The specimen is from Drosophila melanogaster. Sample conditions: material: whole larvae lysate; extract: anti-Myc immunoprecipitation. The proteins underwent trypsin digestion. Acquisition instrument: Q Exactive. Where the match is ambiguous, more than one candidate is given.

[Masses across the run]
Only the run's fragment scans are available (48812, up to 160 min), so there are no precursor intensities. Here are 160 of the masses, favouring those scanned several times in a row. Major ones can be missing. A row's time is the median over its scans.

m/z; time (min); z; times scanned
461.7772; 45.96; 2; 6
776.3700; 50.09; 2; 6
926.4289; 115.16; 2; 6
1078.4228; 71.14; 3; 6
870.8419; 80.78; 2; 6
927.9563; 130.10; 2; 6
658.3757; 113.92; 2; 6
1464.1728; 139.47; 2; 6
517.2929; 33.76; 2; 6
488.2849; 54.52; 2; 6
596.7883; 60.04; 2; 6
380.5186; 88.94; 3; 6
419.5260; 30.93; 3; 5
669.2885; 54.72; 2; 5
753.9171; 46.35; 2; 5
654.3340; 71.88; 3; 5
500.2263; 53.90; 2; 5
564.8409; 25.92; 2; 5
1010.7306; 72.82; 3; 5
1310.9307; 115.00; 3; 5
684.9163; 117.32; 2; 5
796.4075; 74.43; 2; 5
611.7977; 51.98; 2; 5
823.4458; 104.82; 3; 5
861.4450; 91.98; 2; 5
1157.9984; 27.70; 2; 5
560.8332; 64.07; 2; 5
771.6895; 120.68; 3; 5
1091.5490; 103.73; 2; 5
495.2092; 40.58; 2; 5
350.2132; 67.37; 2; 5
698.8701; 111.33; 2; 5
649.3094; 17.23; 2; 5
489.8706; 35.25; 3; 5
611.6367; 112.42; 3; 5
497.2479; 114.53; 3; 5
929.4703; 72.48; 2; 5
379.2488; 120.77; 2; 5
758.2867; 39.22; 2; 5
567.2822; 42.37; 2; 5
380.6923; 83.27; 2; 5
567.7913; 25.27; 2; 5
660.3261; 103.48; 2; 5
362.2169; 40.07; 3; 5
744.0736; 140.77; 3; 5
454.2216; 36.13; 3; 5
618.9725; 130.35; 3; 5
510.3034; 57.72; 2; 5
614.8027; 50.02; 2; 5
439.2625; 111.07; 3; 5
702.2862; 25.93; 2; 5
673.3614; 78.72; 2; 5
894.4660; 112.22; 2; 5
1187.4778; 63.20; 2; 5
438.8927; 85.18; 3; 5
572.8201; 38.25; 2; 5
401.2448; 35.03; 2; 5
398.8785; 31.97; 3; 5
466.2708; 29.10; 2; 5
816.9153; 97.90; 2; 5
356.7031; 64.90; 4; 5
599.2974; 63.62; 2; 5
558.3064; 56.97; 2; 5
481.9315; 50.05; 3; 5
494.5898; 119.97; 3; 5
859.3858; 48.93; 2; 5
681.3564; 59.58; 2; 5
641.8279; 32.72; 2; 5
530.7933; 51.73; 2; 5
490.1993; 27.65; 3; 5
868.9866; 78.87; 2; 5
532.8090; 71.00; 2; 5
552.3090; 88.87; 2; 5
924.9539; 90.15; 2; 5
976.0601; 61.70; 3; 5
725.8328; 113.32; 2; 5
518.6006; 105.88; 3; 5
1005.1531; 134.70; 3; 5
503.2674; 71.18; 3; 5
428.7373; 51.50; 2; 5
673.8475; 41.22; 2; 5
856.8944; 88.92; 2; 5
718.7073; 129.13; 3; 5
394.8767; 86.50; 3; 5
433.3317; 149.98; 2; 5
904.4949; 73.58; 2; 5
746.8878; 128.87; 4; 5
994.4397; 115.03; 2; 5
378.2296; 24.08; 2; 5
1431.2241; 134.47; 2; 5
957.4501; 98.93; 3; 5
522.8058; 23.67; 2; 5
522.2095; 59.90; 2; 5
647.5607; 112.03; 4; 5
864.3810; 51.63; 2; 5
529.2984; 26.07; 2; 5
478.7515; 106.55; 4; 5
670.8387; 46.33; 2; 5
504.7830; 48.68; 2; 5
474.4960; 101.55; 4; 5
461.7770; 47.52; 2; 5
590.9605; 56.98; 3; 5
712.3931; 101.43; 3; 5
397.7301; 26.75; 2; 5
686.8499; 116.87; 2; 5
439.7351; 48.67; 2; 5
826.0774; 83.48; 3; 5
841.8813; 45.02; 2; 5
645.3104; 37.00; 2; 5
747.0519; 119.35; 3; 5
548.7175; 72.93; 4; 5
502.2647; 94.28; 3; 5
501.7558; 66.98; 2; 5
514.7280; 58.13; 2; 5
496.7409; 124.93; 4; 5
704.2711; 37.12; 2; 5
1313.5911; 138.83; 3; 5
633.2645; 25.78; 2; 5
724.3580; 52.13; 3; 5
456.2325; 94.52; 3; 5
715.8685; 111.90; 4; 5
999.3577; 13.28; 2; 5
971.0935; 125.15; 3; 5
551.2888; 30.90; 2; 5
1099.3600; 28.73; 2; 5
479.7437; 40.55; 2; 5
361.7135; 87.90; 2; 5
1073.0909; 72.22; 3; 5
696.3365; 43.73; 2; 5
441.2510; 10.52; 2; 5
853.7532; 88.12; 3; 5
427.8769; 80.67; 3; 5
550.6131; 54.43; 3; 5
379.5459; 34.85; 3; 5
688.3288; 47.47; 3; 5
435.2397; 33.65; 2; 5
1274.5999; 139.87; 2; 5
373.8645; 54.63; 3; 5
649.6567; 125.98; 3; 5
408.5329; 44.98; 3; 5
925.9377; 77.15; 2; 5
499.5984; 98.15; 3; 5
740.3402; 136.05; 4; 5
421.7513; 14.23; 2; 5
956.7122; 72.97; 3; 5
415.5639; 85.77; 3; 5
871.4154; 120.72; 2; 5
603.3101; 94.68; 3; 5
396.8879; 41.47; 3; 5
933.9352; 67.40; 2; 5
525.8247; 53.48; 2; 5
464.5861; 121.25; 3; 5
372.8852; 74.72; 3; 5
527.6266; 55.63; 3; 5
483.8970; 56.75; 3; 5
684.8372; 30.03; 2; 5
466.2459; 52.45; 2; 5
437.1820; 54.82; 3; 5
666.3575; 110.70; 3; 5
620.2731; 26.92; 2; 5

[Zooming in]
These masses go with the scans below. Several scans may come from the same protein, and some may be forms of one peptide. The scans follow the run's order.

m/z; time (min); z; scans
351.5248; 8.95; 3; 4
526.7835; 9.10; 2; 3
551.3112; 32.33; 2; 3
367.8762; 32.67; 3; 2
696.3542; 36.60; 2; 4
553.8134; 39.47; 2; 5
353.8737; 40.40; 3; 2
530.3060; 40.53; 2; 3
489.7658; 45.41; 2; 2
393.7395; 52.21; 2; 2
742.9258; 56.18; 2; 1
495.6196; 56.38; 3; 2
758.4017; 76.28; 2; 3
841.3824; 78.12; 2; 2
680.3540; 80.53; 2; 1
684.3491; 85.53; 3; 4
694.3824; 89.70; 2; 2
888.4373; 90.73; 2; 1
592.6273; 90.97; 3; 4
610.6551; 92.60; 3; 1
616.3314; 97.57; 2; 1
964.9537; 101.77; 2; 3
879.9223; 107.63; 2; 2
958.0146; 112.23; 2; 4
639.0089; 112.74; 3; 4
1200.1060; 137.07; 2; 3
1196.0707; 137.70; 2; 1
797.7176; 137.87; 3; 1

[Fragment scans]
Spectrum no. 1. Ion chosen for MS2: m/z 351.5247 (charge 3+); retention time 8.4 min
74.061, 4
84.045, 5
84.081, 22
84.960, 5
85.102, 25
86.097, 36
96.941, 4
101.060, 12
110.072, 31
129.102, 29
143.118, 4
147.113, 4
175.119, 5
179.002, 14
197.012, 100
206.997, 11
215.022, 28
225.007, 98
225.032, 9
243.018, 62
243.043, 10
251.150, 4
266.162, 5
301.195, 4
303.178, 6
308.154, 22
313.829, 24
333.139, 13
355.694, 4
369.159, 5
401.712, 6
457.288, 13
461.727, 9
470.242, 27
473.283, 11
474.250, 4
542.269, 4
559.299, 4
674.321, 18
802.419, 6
Marked peaks: 175.119 = y1, 303.178 = y2, 559.299 = y4, 674.321 = y5, 802.419 = y6, 401.712 = y6^2+, 470.242 = y7^2+, 313.829 = y7^3+, 251.150 = b2, 542.269 = y4-17, 461.727 = y7-17^2+, 84.045 = immonium Q-17, 84.081 = immonium K-17, 86.097 = immonium L/I, 110.072 = immonium H
ID: LHKDQQQR
ID confidence: very high, 99%
Source protein: Myosin heavy chain, non-muscle (zip, Q99323)

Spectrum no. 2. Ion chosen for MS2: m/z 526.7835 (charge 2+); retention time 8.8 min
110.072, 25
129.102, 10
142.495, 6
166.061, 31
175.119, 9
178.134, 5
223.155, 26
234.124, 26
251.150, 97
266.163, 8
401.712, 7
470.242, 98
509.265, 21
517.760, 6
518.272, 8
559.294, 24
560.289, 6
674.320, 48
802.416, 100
The same neutral mass as scan 1, in a different charge state and at about the same time. The peaks in common include that scan's b2, y1, y4, y5, y6, y6^2+ and y7^2+.
Marked peaks: 175.119 = y1, 559.294 = y4, 674.320 = y5, 802.416 = y6, 401.712 = y6^2+, 470.242 = y7^2+, 251.150 = b2, 223.155 = a2, 518.272 = precursor-17^2+, 266.163 = internal HK, 110.072 = immonium H
ID: LHKDQQQR
ID confidence: very high, 99%
Source protein: Myosin heavy chain, non-muscle (zip, Q99323)

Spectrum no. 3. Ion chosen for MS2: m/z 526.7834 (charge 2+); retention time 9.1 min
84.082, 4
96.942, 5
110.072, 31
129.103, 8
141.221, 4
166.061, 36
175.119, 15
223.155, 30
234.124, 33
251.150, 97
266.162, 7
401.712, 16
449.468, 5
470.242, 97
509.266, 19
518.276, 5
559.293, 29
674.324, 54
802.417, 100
The same neutral mass as scan 1, in a different charge state. The peaks in common include that scan's b2, y1, y4, y5, y6, y6^2+ and y7^2+.
Marked peaks: 175.119 = y1, 559.293 = y4, 674.324 = y5, 802.417 = y6, 401.712 = y6^2+, 470.242 = y7^2+, 251.150 = b2, 223.155 = a2, 518.276 = precursor-17^2+, 266.162 = internal HK, 84.082 = immonium K-17, 110.072 = immonium H
ID: LHKDQQQR
ID confidence: very high, 99%
Source protein: Myosin heavy chain, non-muscle (zip, Q99323)

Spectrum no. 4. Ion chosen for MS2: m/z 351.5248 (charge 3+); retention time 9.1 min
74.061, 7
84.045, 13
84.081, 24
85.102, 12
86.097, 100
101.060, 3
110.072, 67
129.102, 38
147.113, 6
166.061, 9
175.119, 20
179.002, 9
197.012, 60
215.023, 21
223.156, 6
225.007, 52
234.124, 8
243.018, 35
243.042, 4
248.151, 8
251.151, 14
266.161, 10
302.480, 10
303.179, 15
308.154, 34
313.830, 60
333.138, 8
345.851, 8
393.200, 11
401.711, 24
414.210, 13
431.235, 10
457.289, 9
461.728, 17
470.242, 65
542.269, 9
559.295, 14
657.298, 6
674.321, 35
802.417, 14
The same neutral mass as scan 2, at another charge and at about the same time. The peaks in common include scan 2's b2, y1, y4, y5, y6, y6^2+ and y7^2+.
Marked peaks: 175.119 = y1, 303.179 = y2, 431.235 = y3, 559.295 = y4, 674.321 = y5, 802.417 = y6, 401.711 = y6^2+, 470.242 = y7^2+, 313.830 = y7^3+, 251.151 = b2, 414.210 = y3-17, 542.269 = y4-17, 657.298 = y5-17, 393.200 = y6-17^2+, 461.728 = y7-17^2+, 223.156 = a2, 345.851 = precursor-17^3+, 266.161 = internal HK, 84.045 = immonium Q-17, 84.081 = immonium K-17, 86.097 = immonium L/I, 110.072 = immonium H
ID: LHKDQQQR
ID confidence: very high, 99%
Source protein: Myosin heavy chain, non-muscle (zip, Q99323)

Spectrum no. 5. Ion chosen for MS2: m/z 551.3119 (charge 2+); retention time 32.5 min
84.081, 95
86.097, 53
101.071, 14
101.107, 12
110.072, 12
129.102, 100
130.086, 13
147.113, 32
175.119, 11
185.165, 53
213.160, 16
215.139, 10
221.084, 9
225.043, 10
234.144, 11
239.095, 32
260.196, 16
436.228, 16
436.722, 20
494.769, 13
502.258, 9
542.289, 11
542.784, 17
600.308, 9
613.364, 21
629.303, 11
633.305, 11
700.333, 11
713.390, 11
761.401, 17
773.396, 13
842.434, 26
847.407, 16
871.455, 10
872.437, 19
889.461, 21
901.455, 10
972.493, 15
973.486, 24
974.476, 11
Marked peaks: 147.113 = y1, 260.196 = y2, 633.305 = y5, 761.401 = y6, 889.461 = y7, 494.769 = y8^2+, 213.160 = b2, 129.102 = y1-18, 130.086 = y1-17, 871.455 = y7-18, 872.437 = y7-17, 436.228 = y7-18^2+, 436.722 = y7-17^2+, 185.165 = a2, 84.081 = immonium K-17, 86.097 = immonium L/I, 101.071 = immonium Q, 101.107 = immonium K
ID: LVQKEDELK
ID confidence: very high, 99%
Source protein: Myosin heavy chain, non-muscle (zip, Q99323)
Looks chimeric with: KAQC[+57.0215]PIVER, charge 2, m/z 550.80; its peaks: 175.119 = y1, 613.364 = y5, 773.396 = y6, 901.455 = y7, 972.493 = y8

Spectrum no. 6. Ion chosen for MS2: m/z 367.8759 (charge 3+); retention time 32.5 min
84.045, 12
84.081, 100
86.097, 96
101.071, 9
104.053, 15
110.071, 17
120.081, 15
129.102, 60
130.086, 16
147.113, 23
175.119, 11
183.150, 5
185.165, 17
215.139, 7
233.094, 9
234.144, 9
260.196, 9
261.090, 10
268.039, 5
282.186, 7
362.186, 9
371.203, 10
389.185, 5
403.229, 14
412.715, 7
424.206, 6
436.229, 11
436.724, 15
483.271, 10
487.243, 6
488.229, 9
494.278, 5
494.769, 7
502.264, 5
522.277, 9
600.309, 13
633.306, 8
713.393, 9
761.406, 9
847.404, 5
Same neutral mass as scan 5, in a different charge state and at about the same time. The peaks in common include that scan's y1, y2, y5, y6 and y8^2+.
Marked peaks: 147.113 = y1, 260.196 = y2, 633.306 = y5, 761.406 = y6, 494.769 = y8^2+, 713.393 = b6, 129.102 = y1-18, 130.086 = y1-17, 487.243 = y4-17, 436.229 = y7-18^2+, 436.724 = y7-17^2+, 412.715 = b7-18^2+, 185.165 = a2, 84.045 = immonium E-18, 84.081 = immonium K-17, 86.097 = immonium L/I, 101.071 = immonium Q
ID: LVQKEDELK
ID confidence: very high, 99%
Source protein: Myosin heavy chain, non-muscle (zip, Q99323)

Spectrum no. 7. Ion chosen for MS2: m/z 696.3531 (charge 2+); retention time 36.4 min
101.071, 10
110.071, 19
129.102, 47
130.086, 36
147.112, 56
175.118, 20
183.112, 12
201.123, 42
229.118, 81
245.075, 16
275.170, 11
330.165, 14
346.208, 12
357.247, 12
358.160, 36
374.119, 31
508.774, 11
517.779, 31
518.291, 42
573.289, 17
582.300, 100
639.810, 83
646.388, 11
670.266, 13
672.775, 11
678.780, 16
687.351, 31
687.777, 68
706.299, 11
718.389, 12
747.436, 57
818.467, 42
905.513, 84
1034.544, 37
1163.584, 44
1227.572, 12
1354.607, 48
Marked peaks: 147.112 = y1, 275.170 = y2, 346.208 = y3, 518.291 = y5, 646.388 = y6, 747.436 = y7, 818.467 = y8, 905.513 = y9, 1034.544 = y10, 517.779 = y10^2+, 1163.584 = y11, 582.300 = y11^2+, 639.810 = y12^2+, 229.118 = b2, 358.160 = b3, 129.102 = y1-18, 130.086 = y1-17, 508.774 = y10-18^2+, 573.289 = y11-18^2+, 1227.572 = b12-18, 201.123 = a2, 330.165 = a3, 687.351 = precursor-18^2+, 245.075 = internal DE, 374.119 = internal DEE, 101.071 = immonium Q
ID: IDEESATKATAQK
ID confidence: very high, 99%
Source protein: Myosin heavy chain, non-muscle (zip, Q99323)

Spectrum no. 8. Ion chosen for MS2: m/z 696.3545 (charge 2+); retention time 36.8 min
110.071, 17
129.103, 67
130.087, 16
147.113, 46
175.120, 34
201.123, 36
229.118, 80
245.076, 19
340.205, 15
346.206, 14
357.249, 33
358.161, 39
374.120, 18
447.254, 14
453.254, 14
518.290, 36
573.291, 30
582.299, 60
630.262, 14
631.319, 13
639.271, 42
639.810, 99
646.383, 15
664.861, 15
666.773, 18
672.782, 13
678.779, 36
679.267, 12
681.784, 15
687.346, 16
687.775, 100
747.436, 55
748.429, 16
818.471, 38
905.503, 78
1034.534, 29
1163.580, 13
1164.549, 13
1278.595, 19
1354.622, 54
The same precursor as scan 7 and at about the same time. Recurring here: scan 7's y6, y7, y8, y9, y10, y11, y11^2+ and y12^2+.
Marked peaks: 147.113 = y1, 346.206 = y3, 447.254 = y4, 518.290 = y5, 646.383 = y6, 747.436 = y7, 818.471 = y8, 905.503 = y9, 453.254 = y9^2+, 1034.534 = y10, 1163.580 = y11, 582.299 = y11^2+, 1278.595 = y12, 639.810 = y12^2+, 229.118 = b2, 358.161 = b3, 129.103 = y1-18, 130.087 = y1-17, 573.291 = y11-18^2+, 201.123 = a2, 687.346 = precursor-18^2+, 245.076 = internal DE, 374.120 = internal DEE
ID: IDEESATKATAQK
ID confidence: very high, 99%
Source protein: Myosin heavy chain, non-muscle (zip, Q99323)

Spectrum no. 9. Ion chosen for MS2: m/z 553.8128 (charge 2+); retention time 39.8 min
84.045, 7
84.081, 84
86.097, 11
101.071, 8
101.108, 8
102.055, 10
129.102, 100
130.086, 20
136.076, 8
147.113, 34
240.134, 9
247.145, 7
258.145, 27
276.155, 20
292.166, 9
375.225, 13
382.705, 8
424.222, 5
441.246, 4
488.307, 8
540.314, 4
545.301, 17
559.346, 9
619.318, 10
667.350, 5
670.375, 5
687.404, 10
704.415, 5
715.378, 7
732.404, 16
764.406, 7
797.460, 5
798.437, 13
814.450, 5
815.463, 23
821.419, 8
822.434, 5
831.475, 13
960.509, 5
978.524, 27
Marked peaks: 147.113 = y1, 276.155 = y2, 375.225 = y3, 488.307 = y4, 559.346 = y5, 687.404 = y6, 815.463 = y7, 978.524 = y8, 292.166 = b2, 619.318 = b5, 732.404 = b6, 831.475 = b7, 960.509 = b8, 129.102 = y1-18, 130.086 = y1-17, 258.145 = y2-18, 670.375 = y6-17, 797.460 = y7-18, 798.437 = y7-17, 715.378 = b6-17, 814.450 = b7-17, 101.108 = a1, 545.301 = precursor-17^2+, 441.246 = internal QQAL, 84.045 = immonium E-18, 84.081 = immonium K-17, 86.097 = immonium L/I, 101.071 = immonium Q, 102.055 = immonium E, 136.076 = immonium Y
ID: KYQQALVEK
ID confidence: very high, 99%
Source protein: Myosin heavy chain, non-muscle (zip, Q99323)

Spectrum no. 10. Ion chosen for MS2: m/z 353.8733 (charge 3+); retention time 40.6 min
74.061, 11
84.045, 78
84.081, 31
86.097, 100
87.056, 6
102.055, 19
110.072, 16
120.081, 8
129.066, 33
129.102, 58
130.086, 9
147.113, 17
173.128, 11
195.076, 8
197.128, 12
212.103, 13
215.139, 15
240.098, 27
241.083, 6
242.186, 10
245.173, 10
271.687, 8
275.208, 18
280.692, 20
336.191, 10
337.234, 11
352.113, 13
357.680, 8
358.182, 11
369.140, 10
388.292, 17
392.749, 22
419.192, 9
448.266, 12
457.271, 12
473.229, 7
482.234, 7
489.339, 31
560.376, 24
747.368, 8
Marked peaks: 147.113 = y1, 74.061 = y1^2+, 275.208 = y2, 388.292 = y3, 489.339 = y4, 245.173 = y4^2+, 560.376 = y5, 280.692 = y5^2+, 337.234 = y6^2+, 129.102 = y1-18, 130.086 = y1-17, 271.687 = y5-18^2+, 392.749 = y7-18^2+, 457.271 = y8-17^2+, 240.098 = b2-18, 241.083 = b2-17, 369.140 = b3-18, 102.055 = a1, 197.128 = internal TL-18, 215.139 = internal TL, 242.186 = internal LK, 84.045 = immonium E-18, 84.081 = immonium K-17, 86.097 = immonium L/I
ID: EQELATLKK
ID confidence: very high, 99%
Source protein: Myosin heavy chain, non-muscle (zip, Q99323)

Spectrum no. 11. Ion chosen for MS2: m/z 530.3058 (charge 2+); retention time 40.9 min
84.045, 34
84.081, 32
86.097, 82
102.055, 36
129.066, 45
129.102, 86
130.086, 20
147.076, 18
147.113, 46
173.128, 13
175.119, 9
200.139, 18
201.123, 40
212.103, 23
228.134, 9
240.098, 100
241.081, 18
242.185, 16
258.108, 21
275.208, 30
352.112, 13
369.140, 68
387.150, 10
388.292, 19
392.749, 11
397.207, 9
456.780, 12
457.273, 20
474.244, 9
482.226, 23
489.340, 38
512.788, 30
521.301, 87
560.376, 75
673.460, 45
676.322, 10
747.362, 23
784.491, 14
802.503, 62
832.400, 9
The same neutral mass as scan 10, at another charge and at about the same time. Shared peaks include scan 10's y1, y2, y3, y4 and y5.
Marked peaks: 147.113 = y1, 275.208 = y2, 388.292 = y3, 489.340 = y4, 560.376 = y5, 673.460 = y6, 802.503 = y7, 258.108 = b2, 387.150 = b3, 129.102 = y1-18, 130.086 = y1-17, 784.491 = y7-18, 392.749 = y7-18^2+, 456.780 = y8-18^2+, 457.273 = y8-17^2+, 240.098 = b2-18, 241.081 = b2-17, 369.140 = b3-18, 482.226 = b4-18, 102.055 = a1, 521.301 = precursor-18^2+, 242.185 = internal LK, 84.045 = immonium E-18, 84.081 = immonium K-17, 86.097 = immonium L/I
ID: EQELATLKK
ID confidence: very high, 99%
Source protein: Myosin heavy chain, non-muscle (zip, Q99323)

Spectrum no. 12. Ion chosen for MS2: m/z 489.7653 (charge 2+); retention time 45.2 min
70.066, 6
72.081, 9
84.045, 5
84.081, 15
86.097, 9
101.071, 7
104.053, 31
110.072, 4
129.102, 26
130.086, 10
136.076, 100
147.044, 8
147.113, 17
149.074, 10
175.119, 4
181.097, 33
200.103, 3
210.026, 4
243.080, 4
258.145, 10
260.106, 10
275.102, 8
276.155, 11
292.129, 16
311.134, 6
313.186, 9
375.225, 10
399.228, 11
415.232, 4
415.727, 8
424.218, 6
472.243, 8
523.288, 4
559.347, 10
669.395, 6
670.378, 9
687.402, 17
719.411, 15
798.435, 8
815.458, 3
Relative to scan 9, the neutral mass is about 128.10 Da lighter. Recurring here: that scan's y1, y2, y3, y5, y6 and y7.
Marked peaks: 147.113 = y1, 276.155 = y2, 375.225 = y3, 559.347 = y5, 687.402 = y6, 815.458 = y7, 292.129 = b2, 129.102 = y1-18, 130.086 = y1-17, 258.145 = y2-18, 669.395 = y6-18, 670.378 = y6-17, 798.435 = y7-17, 399.228 = y7-18^2+, 275.102 = b2-17, 200.103 = internal QA, 313.186 = internal QAL, 72.081 = immonium V, 84.045 = immonium E-18, 84.081 = immonium K-17, 86.097 = immonium L/I, 101.071 = immonium Q, 136.076 = immonium Y
ID: YQQALVEK
ID confidence: very high, 99%
Source protein: Myosin heavy chain, non-muscle (zip, Q99323)

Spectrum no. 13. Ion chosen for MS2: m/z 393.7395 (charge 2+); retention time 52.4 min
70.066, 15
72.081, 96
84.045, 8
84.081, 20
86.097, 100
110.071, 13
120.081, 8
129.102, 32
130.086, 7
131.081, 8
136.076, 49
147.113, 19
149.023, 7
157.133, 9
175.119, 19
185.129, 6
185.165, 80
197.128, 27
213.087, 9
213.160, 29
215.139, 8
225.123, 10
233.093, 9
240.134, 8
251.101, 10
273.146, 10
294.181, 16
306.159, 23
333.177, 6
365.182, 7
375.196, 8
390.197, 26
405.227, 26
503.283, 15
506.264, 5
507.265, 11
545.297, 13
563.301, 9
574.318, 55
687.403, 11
Marked peaks: 147.113 = y1, 333.177 = y3, 390.197 = y4, 503.283 = y5, 574.318 = y6, 687.403 = y7, 213.160 = b2, 129.102 = y1-18, 130.086 = y1-17, 185.165 = a2, 157.133 = internal LA-28, 185.129 = internal LA, 72.081 = immonium V, 84.045 = immonium E-18, 84.081 = immonium K-17, 86.097 = immonium L/I
ID: VLALGGEK
ID confidence: very high, 99%
Source protein: Myosin heavy chain, non-muscle (zip, Q99323)

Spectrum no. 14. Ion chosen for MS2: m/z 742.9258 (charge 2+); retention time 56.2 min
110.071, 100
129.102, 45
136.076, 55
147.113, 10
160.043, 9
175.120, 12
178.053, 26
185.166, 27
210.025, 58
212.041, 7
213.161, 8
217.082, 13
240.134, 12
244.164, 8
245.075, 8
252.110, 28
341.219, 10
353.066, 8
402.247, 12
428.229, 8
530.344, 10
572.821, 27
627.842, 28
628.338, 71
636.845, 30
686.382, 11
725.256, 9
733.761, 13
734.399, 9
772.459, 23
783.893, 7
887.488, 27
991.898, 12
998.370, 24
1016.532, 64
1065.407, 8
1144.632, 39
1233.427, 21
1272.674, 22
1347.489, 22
Against scan 5, this peptide measures about 383.23 Da heavier. Recurring here: scan 5's b2. Shifted by that mass, divided by the ion's charge: that scan's y1 to 530.344 (y4 here), y5 to 1016.532 (y8 here), y6 to 1144.632 (y9 here), y7 to 1272.674 (y10 here), y8^2+ to 686.382 (y11^2+ here).
Marked peaks: 175.120 = y1, 402.247 = y3, 530.344 = y4, 772.459 = y6, 887.488 = y7, 1016.532 = y8, 1144.632 = y9, 572.821 = y9^2+, 1272.674 = y10, 636.845 = y10^2+, 686.382 = y11^2+, 213.161 = b2, 341.219 = b3, 627.842 = y10-18^2+, 628.338 = y10-17^2+, 185.166 = a2, 734.399 = precursor-17^2+, 217.082 = internal ED-28, 245.075 = internal ED
ID: LVQKEDELKQVR
ID confidence: very high, 99%
Source protein: Myosin heavy chain, non-muscle (zip, Q99323)

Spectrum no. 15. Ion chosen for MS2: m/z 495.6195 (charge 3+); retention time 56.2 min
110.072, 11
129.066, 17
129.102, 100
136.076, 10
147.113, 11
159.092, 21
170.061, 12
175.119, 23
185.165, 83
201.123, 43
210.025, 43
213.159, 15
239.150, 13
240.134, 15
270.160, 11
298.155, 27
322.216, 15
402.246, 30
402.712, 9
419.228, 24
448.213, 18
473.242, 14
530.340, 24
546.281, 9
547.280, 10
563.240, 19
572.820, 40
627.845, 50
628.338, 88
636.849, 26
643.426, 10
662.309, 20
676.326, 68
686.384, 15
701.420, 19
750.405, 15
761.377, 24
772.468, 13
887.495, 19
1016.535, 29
Same neutral mass as scan 14, in a different charge state and at about the same time. Shared peaks include that scan's y3, y4, y6, y7, y8, y9^2+, y10^2+ and y11^2+.
Marked peaks: 175.119 = y1, 402.246 = y3, 530.340 = y4, 643.426 = y5, 322.216 = y5^2+, 772.468 = y6, 887.495 = y7, 1016.535 = y8, 572.820 = y9^2+, 636.849 = y10^2+, 686.384 = y11^2+, 213.159 = b2, 627.845 = y10-18^2+, 628.338 = y10-17^2+, 185.165 = a2
ID: LVQKEDELKQVR
ID confidence: very high, 99%
Source protein: Myosin heavy chain, non-muscle (zip, Q99323)

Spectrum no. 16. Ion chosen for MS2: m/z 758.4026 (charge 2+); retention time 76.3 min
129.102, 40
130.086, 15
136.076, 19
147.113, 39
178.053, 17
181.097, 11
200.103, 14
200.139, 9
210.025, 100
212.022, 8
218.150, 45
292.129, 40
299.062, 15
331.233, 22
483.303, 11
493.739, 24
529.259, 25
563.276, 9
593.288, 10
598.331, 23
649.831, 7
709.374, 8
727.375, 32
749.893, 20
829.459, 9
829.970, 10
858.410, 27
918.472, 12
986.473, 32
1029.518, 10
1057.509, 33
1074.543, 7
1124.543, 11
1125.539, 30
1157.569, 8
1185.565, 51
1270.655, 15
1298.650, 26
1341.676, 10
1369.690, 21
Marked peaks: 147.113 = y1, 218.150 = y2, 331.233 = y3, 918.472 = y8, 483.303 = b4, 598.331 = b5, 727.375 = b6, 858.410 = b7, 986.473 = b8, 493.739 = b8^2+, 1057.509 = b9, 529.259 = b9^2+, 1185.565 = b10, 593.288 = b10^2+, 1298.650 = b11, 649.831 = b11^2+, 1369.690 = b12, 129.102 = y1-18, 130.086 = y1-17, 200.139 = y2-18, 1341.676 = y12-18, 1029.518 = a9, 1157.569 = a10, 1270.655 = a11, 749.893 = precursor-17^2+, 200.103 = internal QA
ID: RVQVDEMQAQLAK
ID confidence: very high, 99%
Source protein: Myosin heavy chain, non-muscle (zip, Q99323)

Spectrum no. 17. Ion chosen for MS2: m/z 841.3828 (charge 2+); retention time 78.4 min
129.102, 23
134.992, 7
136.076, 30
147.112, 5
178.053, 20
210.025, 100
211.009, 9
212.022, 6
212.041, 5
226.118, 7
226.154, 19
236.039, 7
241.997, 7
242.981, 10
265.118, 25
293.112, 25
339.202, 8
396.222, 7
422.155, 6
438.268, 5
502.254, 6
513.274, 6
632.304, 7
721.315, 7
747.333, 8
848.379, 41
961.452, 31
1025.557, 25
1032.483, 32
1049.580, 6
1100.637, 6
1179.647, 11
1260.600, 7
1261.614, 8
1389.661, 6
Marked peaks: 147.112 = y1, 632.304 = y5, 747.333 = y6, 848.379 = y7, 961.452 = y8, 1032.483 = y9, 1260.600 = y11, 1389.661 = y12, 293.112 = b2, 422.155 = b3, 721.315 = b6, 129.102 = y1-18, 265.118 = a2, 136.076 = immonium Y, 1261.614 = y11 13C
ID: YEEDLALTDDQNQK
ID confidence: very high, 99%
Source protein: Myosin heavy chain, non-muscle (zip, Q99323)

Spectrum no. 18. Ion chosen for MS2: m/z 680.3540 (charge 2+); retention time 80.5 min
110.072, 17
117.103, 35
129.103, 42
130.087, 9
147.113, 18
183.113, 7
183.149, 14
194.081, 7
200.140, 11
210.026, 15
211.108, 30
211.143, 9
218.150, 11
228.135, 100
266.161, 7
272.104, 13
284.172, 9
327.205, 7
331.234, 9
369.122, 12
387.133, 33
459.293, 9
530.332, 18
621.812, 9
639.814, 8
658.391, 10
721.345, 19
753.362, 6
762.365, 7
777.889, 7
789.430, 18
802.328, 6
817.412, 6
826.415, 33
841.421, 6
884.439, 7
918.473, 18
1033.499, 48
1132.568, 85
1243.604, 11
Compared with scan 16, the neutral mass is about 156.10 Da lighter. Shared peaks include scan 16's y1, y2, y3 and y8. Shifted by that mass: that scan's b4 to 327.205 (b3 here).
Marked peaks: 147.113 = y1, 218.150 = y2, 331.234 = y3, 459.293 = y4, 530.332 = y5, 658.391 = y6, 789.430 = y7, 918.473 = y8, 1033.499 = y9, 1132.568 = y10, 228.135 = b2, 327.205 = b3, 129.103 = y1-18, 130.087 = y1-17, 1243.604 = y11-17, 621.812 = y11-18^2+, 211.108 = b2-17, 200.140 = a2
ID: VQVDEMQAQLAK
ID confidence: very high, 99%
Source protein: Myosin heavy chain, non-muscle (zip, Q99323)

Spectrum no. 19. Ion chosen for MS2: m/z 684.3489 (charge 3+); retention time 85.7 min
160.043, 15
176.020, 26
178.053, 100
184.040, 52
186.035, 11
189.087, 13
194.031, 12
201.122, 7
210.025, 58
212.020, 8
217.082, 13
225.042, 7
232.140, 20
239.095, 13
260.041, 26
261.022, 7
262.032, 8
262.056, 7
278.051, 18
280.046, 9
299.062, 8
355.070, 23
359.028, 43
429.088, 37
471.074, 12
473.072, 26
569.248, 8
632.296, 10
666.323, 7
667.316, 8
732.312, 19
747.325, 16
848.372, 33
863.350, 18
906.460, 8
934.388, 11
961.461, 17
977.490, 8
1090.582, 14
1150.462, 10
Relative to scan 17, this peptide measures about 369.27 Da heavier. Recurring here: scan 17's y5, y6, y7 and y8. Shifted by that mass: that scan's b6 to 1090.582 (b9 here).
Marked peaks: 632.296 = y5, 747.325 = y6, 848.372 = y7, 961.461 = y8, 906.460 = b7, 1090.582 = b9
ID: IKKYEEDLALTDDQNQK
ID confidence: high, 90%
Source protein: Myosin heavy chain, non-muscle (zip, Q99323)

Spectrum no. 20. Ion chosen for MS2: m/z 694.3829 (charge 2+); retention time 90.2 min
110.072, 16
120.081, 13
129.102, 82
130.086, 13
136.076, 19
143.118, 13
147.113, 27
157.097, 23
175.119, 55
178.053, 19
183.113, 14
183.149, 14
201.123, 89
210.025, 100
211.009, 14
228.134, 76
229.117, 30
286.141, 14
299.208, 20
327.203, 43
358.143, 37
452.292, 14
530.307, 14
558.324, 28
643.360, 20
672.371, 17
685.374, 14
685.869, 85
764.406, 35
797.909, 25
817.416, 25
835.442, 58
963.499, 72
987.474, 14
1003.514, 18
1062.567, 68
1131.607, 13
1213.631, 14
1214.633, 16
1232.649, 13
Marked peaks: 175.119 = y1, 987.474 = b8, 1213.631 = b10, 1214.633 = y10-17, 685.374 = precursor-18^2+, 685.869 = precursor-17^2+
ID: REEELTQTLLR
ID confidence: low, 60%
Source protein: Myosin heavy chain, non-muscle (zip, Q99323), if the peptide is right

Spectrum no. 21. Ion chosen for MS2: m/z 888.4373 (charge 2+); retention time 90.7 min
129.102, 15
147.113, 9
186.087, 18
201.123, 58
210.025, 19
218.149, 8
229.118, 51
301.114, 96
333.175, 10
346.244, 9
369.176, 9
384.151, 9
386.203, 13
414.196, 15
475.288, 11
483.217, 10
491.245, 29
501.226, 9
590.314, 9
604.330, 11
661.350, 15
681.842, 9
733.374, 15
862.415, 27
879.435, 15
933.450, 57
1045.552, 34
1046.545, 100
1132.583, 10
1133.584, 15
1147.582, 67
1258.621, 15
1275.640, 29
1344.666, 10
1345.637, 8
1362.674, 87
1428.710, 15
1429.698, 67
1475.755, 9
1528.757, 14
Marked peaks: 147.113 = y1, 218.149 = y2, 346.244 = y3, 475.288 = y4, 604.330 = y5, 733.374 = y6, 862.415 = y7, 933.450 = y8, 1147.582 = y10, 1275.640 = y11, 1362.674 = y12, 681.842 = y12^2+, 1475.755 = y13, 186.087 = b2, 301.114 = b3, 414.196 = b4, 501.226 = b5, 129.102 = y1-18, 201.123 = y2-17, 1258.621 = y11-17, 1344.666 = y12-18, 1345.637 = y12-17, 483.217 = b5-18, 386.203 = a4, 879.435 = precursor-18^2+, 229.118 = internal DL
ID: ANDLSQTLAEEEEKAK
ID confidence: very high, 99%
Source protein: Myosin heavy chain, non-muscle (zip, Q99323)

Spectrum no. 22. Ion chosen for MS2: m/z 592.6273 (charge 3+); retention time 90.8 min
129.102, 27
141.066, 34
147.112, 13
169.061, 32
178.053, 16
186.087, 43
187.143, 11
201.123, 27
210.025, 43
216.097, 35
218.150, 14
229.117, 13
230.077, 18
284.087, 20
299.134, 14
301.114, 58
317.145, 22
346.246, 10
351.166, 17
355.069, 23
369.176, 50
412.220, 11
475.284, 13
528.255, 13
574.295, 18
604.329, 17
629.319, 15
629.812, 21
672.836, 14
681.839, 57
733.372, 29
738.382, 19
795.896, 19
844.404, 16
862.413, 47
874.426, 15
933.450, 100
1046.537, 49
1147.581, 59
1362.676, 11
The same neutral mass as scan 21, at another charge and at about the same time. Shared peaks include scan 21's y4, y5, y6, y7, y8, y10, y12 and y12^2+.
Marked peaks: 147.112 = y1, 218.150 = y2, 346.246 = y3, 475.284 = y4, 604.329 = y5, 733.372 = y6, 862.413 = y7, 933.450 = y8, 1046.537 = y9, 1147.581 = y10, 574.295 = y10^2+, 1362.676 = y12, 681.839 = y12^2+, 738.382 = y13^2+, 795.896 = y14^2+, 186.087 = b2, 301.114 = b3, 129.102 = y1-18, 201.123 = y2-17, 844.404 = y7-18, 629.319 = y11-18^2+, 629.812 = y11-17^2+, 672.836 = y12-18^2+, 169.061 = b2-17, 284.087 = b3-17, 216.097 = internal SQ, 229.117 = internal DL, 230.077 = internal ND, 299.134 = internal SQT-18, 317.145 = internal SQT
ID: ANDLSQTLAEEEEKAK
ID confidence: very high, 99%
Source protein: Myosin heavy chain, non-muscle (zip, Q99323)

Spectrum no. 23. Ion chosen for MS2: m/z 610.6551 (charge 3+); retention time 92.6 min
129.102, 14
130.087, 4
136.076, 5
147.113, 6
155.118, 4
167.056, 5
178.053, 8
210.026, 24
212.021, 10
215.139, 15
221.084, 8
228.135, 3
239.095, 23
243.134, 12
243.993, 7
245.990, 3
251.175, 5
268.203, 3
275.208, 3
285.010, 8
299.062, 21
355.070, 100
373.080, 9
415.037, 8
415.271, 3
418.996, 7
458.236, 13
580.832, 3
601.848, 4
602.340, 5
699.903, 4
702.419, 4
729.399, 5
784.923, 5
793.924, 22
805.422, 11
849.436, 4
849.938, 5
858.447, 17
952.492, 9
Marked peaks: 147.113 = y1, 275.208 = y2, 702.419 = y7, 729.399 = y13^2+, 793.924 = y14^2+, 858.447 = y15^2+, 243.134 = b2, 129.102 = y1-18, 130.087 = y1-17, 784.923 = y14-18^2+, 849.436 = y15-18^2+, 849.938 = y15-17^2+, 215.139 = a2, 228.135 = internal LGG
ID: IEEEEERVLALGGEKK isolated at M+1
ID confidence: high, 85%
Source protein: Myosin heavy chain, non-muscle (zip, Q99323)

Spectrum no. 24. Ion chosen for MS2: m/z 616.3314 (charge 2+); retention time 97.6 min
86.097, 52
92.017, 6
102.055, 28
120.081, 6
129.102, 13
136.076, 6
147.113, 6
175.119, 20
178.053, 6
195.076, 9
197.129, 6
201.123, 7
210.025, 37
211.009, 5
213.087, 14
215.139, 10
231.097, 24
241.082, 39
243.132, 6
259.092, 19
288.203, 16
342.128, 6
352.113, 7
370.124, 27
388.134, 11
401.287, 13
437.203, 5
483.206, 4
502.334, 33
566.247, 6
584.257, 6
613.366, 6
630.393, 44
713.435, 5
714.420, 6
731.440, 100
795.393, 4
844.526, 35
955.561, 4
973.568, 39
Marked peaks: 175.119 = y1, 288.203 = y2, 401.287 = y3, 502.334 = y4, 630.393 = y5, 731.440 = y6, 844.526 = y7, 973.568 = y8, 259.092 = b2, 388.134 = b3, 613.366 = y5-17, 713.435 = y6-18, 714.420 = y6-17, 955.561 = y8-18, 241.082 = b2-18, 370.124 = b3-18, 483.206 = b4-18, 584.257 = b5-18, 102.055 = a1, 231.097 = a2, 197.129 = internal LT-18, 215.139 = internal LT, 243.132 = internal EL, 86.097 = immonium L/I
ID: EEELTQTLLR
ID confidence: very high, 99%
Source protein: Myosin heavy chain, non-muscle (zip, Q99323)

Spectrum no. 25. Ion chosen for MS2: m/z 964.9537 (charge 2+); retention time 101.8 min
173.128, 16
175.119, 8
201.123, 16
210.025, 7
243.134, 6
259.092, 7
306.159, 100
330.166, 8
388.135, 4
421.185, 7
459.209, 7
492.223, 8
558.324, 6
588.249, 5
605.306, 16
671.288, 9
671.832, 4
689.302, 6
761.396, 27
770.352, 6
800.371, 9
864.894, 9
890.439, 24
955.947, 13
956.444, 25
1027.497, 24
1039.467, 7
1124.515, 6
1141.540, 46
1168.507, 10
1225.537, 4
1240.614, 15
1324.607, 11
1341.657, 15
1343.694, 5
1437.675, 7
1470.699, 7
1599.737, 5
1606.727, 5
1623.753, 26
Marked peaks: 175.119 = y1, 306.159 = y2, 421.185 = y3, 492.223 = y4, 605.306 = y5, 761.396 = y7, 890.439 = y8, 1027.497 = y9, 1141.540 = y10, 1240.614 = y11, 1341.657 = y12, 1470.699 = y13, 1599.737 = y14, 800.371 = y14^2+, 864.894 = y15^2+, 201.123 = b2, 330.166 = b3, 459.209 = b4, 588.249 = b5, 689.302 = b6, 1039.467 = b9, 1168.507 = b10, 1225.537 = b11, 1324.607 = b12, 1437.675 = b13, 1623.753 = b15, 1124.515 = y10-17, 671.288 = b6-18, 770.352 = b7-18, 1606.727 = b15-17, 173.128 = a2, 955.947 = precursor-18^2+, 956.444 = precursor-17^2+, 243.134 = internal LE, 259.092 = internal EE, 388.135 = internal EEE
ID: SLEEETVNHEGVLADMR
ID confidence: very high, 99%
Source protein: Myosin heavy chain, non-muscle (zip, Q99323)

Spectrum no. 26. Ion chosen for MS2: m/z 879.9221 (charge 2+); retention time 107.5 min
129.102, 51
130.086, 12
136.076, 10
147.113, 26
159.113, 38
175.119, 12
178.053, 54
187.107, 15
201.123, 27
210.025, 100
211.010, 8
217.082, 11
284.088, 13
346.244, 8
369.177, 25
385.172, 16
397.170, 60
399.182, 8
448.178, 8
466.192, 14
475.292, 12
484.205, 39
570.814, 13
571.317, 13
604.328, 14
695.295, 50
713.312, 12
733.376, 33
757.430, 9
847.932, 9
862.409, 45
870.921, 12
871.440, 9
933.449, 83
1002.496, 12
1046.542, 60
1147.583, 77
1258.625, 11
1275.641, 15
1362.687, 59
Against scan 21, this peptide measures about 17.03 Da lighter. Shared peaks include that scan's y4, y5, y6, y7, y8, y10, y11 and y12. Shifted by that mass: scan 21's b3 to 284.088, b4 to 397.170, b5 to 484.205.
Marked peaks: 147.113 = y1, 346.244 = y3, 475.292 = y4, 604.328 = y5, 733.376 = y6, 862.409 = y7, 933.449 = y8, 1046.542 = y9, 1147.583 = y10, 1275.641 = y11, 1362.687 = y12, 284.088 = b3, 397.170 = b4, 484.205 = b5, 713.312 = b7, 129.102 = y1-18, 130.086 = y1-17, 201.123 = y2-17, 1258.625 = y11-17, 466.192 = b5-18, 695.295 = b7-18, 369.177 = a4, 870.921 = precursor-18^2+
ID: AN[-17.0265]DLSQTLAEEEEKAK
ID confidence: moderate, 70%
Source protein: Myosin heavy chain, non-muscle (zip, Q99323), if the peptide is right

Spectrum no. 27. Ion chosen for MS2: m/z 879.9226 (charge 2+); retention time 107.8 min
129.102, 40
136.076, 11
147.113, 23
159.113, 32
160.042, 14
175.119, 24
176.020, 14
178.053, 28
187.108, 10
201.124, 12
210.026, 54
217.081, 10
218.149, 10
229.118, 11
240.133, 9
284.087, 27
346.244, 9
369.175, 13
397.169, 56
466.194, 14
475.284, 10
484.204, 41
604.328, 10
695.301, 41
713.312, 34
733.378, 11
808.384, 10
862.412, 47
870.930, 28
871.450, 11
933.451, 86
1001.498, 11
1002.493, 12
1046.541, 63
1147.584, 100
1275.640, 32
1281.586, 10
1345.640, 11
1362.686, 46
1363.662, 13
Relative to scan 21, this peptide measures about 17.03 Da lighter. The peaks in common include that scan's y4, y5, y6, y7, y8, y10, y11 and y12. Shifted by that mass: that scan's b3 to 284.087, b4 to 397.169, b5 to 484.204.
Marked peaks: 147.113 = y1, 218.149 = y2, 346.244 = y3, 475.284 = y4, 604.328 = y5, 733.378 = y6, 862.412 = y7, 933.451 = y8, 1046.541 = y9, 1147.584 = y10, 1275.640 = y11, 1362.686 = y12, 284.087 = b3, 397.169 = b4, 484.204 = b5, 713.312 = b7, 129.102 = y1-18, 201.124 = y2-17, 1345.640 = y12-17, 466.194 = b5-18, 695.301 = b7-18, 808.384 = b8-18, 369.175 = a4, 229.118 = internal DL
ID: AN[-17.0265]DLSQTLAEEEEKAK
ID confidence: moderate, 70%
Source protein: Myosin heavy chain, non-muscle (zip, Q99323), if the peptide is right

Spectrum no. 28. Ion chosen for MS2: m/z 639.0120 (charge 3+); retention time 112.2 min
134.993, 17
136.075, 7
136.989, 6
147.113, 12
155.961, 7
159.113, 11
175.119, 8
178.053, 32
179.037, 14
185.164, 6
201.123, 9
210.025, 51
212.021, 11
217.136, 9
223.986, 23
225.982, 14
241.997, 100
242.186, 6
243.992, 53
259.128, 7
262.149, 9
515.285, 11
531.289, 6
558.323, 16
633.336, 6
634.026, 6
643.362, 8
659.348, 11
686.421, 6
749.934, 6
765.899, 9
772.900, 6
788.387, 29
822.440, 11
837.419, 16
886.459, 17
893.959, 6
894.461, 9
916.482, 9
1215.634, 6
Marked peaks: 175.119 = y1, 531.289 = y4, 659.348 = y5, 788.387 = y6, 916.482 = y7, 515.285 = y8^2+, 1215.634 = y10, 772.900 = y13^2+, 837.419 = y14^2+, 893.959 = y15^2+, 242.186 = b2, 886.459 = b8, 633.336 = precursor-17^3+, 894.461 = y15^2+ 13C
ID: KIETEVADLKEQLNER
ID confidence: very high, 99%
Source protein: Myosin heavy chain, non-muscle (zip, Q99323)

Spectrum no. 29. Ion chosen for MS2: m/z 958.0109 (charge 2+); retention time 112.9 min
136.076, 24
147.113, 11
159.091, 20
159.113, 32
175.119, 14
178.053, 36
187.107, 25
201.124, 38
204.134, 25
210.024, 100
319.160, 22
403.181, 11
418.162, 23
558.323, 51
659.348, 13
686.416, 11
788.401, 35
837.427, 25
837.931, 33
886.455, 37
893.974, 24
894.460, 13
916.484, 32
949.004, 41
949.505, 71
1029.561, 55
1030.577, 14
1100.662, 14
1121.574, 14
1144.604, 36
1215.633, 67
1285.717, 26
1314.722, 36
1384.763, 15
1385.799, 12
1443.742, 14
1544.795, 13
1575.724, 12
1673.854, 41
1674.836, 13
Same neutral mass as scan 28, in a different charge state. The peaks in common include that scan's b8, y1, y5, y6, y7, y10, y14^2+ and y15^2+.
Marked peaks: 175.119 = y1, 659.348 = y5, 788.401 = y6, 916.484 = y7, 1029.561 = y8, 1144.604 = y9, 1215.633 = y10, 1314.722 = y11, 1443.742 = y12, 1544.795 = y13, 1673.854 = y14, 837.427 = y14^2+, 893.974 = y15^2+, 886.455 = b8, 949.004 = precursor-18^2+, 949.505 = precursor-17^2+, 837.931 = y14^2+ 13C
ID: KIETEVADLKEQLNER
ID confidence: very high, 99%
Source protein: Myosin heavy chain, non-muscle (zip, Q99323)

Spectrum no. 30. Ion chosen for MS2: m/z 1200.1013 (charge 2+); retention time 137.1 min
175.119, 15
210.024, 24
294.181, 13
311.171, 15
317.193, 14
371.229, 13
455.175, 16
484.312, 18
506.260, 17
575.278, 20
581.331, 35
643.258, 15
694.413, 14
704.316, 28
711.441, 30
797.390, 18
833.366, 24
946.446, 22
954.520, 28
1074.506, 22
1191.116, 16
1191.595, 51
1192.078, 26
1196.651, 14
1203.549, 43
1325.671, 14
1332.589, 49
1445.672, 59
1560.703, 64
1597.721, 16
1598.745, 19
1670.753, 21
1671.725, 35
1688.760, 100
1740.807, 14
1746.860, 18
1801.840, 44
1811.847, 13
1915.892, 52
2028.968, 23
Marked peaks: 175.119 = y1, 317.193 = y3, 575.278 = y5, 704.316 = y6, 833.366 = y7, 946.446 = y8, 1074.506 = y9, 1203.549 = y10, 1332.589 = y11, 1445.672 = y12, 1560.703 = y13, 1688.760 = y14, 1801.840 = y15, 1915.892 = y16, 2028.968 = y17, 371.229 = b3, 484.312 = b4, 711.441 = b6, 954.520 = b8, 1196.651 = b10, 1670.753 = y14-18, 1671.725 = y14-17, 581.331 = b5-17, 694.413 = b6-17, 1191.595 = precursor-17^2+
ID: KLELNIQDLEEQLEEEEAAR
ID confidence: very high, 99%
Source protein: Myosin heavy chain, non-muscle (zip, Q99323)

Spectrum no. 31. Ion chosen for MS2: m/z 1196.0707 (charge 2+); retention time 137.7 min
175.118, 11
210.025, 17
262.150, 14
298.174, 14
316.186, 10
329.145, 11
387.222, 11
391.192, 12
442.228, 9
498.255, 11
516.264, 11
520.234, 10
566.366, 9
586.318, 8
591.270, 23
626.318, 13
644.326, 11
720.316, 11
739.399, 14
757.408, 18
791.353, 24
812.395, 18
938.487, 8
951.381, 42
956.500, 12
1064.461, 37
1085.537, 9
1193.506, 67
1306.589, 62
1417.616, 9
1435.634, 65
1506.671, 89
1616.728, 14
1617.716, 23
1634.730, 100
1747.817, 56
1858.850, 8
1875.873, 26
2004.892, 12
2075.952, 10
Marked peaks: 175.118 = y1, 262.150 = y2, 391.192 = y3, 520.234 = y4, 591.270 = y5, 720.316 = y6, 791.353 = y7, 951.381 = y8, 1064.461 = y9, 1193.506 = y10, 1306.589 = y11, 1435.634 = y12, 1506.671 = y13, 1634.730 = y14, 1747.817 = y15, 1875.873 = y16, 2004.892 = y17, 2075.952 = y18, 316.186 = b3, 387.222 = b4, 516.264 = b5, 644.326 = b6, 757.408 = b7, 956.500 = b9, 1085.537 = b10, 1417.616 = y12-18, 1616.728 = y14-18, 1617.716 = y14-17, 1858.850 = y16-17, 298.174 = b3-18, 498.255 = b5-18, 626.318 = b6-18, 739.399 = b7-18, 938.487 = b9-18, 329.145 = internal AEQ, 442.228 = internal LAEQ
ID: TTLAEQLQAEIELC[+57.0215]AEAEESR
ID confidence: very high, 99%
Source protein: Myosin heavy chain, non-muscle (zip, Q99323)

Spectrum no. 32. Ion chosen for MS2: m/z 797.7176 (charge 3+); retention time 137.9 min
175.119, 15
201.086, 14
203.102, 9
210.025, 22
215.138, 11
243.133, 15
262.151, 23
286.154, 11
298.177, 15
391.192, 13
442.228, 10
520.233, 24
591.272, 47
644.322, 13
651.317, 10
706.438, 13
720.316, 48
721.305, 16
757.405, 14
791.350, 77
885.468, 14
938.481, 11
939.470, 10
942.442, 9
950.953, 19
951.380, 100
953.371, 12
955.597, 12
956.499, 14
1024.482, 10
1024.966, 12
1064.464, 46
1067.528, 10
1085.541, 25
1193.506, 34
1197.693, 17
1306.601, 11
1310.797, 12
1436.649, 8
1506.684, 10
The same neutral mass as scan 31, in a different charge state and at about the same time. Recurring here: that scan's y5, y6, y7, y8, y9, y10, y11 and y13.
Marked peaks: 175.119 = y1, 262.151 = y2, 391.192 = y3, 520.233 = y4, 591.272 = y5, 720.316 = y6, 791.350 = y7, 951.380 = y8, 1064.464 = y9, 1193.506 = y10, 1306.601 = y11, 1506.684 = y13, 203.102 = b2, 644.322 = b6, 757.405 = b7, 885.468 = b8, 956.499 = b9, 1085.541 = b10, 298.177 = b3-18, 938.481 = b9-18, 939.470 = b9-17, 1067.528 = b10-18, 201.086 = internal AE, 215.138 = internal TL, 243.133 = internal EI, 442.228 = internal LAEQ
ID: TTLAEQLQAEIELC[+57.0215]AEAEESR
ID confidence: very high, 99%
Source protein: Myosin heavy chain, non-muscle (zip, Q99323)

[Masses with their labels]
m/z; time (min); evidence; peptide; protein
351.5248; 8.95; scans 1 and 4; LHKDQQQR; zip
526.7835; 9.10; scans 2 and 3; LHKDQQQR; zip
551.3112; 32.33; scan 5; LVQKEDELK; zip
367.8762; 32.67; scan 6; LVQKEDELK; zip
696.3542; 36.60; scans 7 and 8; IDEESATKATAQK; zip
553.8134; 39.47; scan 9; KYQQALVEK; zip
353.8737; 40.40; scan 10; EQELATLKK; zip
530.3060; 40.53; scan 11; EQELATLKK; zip
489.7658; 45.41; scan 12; YQQALVEK; zip
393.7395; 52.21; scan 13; VLALGGEK; zip
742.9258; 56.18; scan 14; LVQKEDELKQVR; zip
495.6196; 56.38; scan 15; LVQKEDELKQVR; zip
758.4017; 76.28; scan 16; RVQVDEMQAQLAK; zip
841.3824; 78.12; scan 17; YEEDLALTDDQNQK; zip
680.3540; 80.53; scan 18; VQVDEMQAQLAK; zip
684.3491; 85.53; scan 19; IKKYEEDLALTDDQNQK; zip
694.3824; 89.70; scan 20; REEELTQTLLR (uncertain); zip, if the peptide is right
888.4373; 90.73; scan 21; ANDLSQTLAEEEEKAK; zip
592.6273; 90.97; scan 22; ANDLSQTLAEEEEKAK; zip
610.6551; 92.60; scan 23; IEEEEERVLALGGEKK isolated at M+1; zip
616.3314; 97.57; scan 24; EEELTQTLLR; zip
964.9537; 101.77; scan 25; SLEEETVNHEGVLADMR; zip
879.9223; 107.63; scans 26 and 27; AN[-17.0265]DLSQTLAEEEEKAK (uncertain); zip, if the peptide is right
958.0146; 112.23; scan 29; KIETEVADLKEQLNER; zip
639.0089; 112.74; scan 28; KIETEVADLKEQLNER; zip
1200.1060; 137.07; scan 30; KLELNIQDLEEQLEEEEAAR; zip
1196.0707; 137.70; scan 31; TTLAEQLQAEIELC[+57.0215]AEAEESR; zip
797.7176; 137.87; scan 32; TTLAEQLQAEIELC[+57.0215]AEAEESR; zip

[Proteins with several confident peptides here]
- Scans 1, 2, 3, 4, 5, 6, 7, 8, 9, 10, 11, 12, 13, 14, 15, 16, 17, 18, 19, 21, 22, 23, 24, 25, 28, 29, 30, 31 and 32: 19 peptides of Myosin heavy chain, non-muscle (zip, Q99323). These scans cover residues 938-949, 965-994, 1015-1050, 1064-1080, 1092-1107, 1127-1134, 1143-1171, 1173-1195 and 1257-1282 of its 2057 residues. Scans 20, 26 and 27 may belong here too.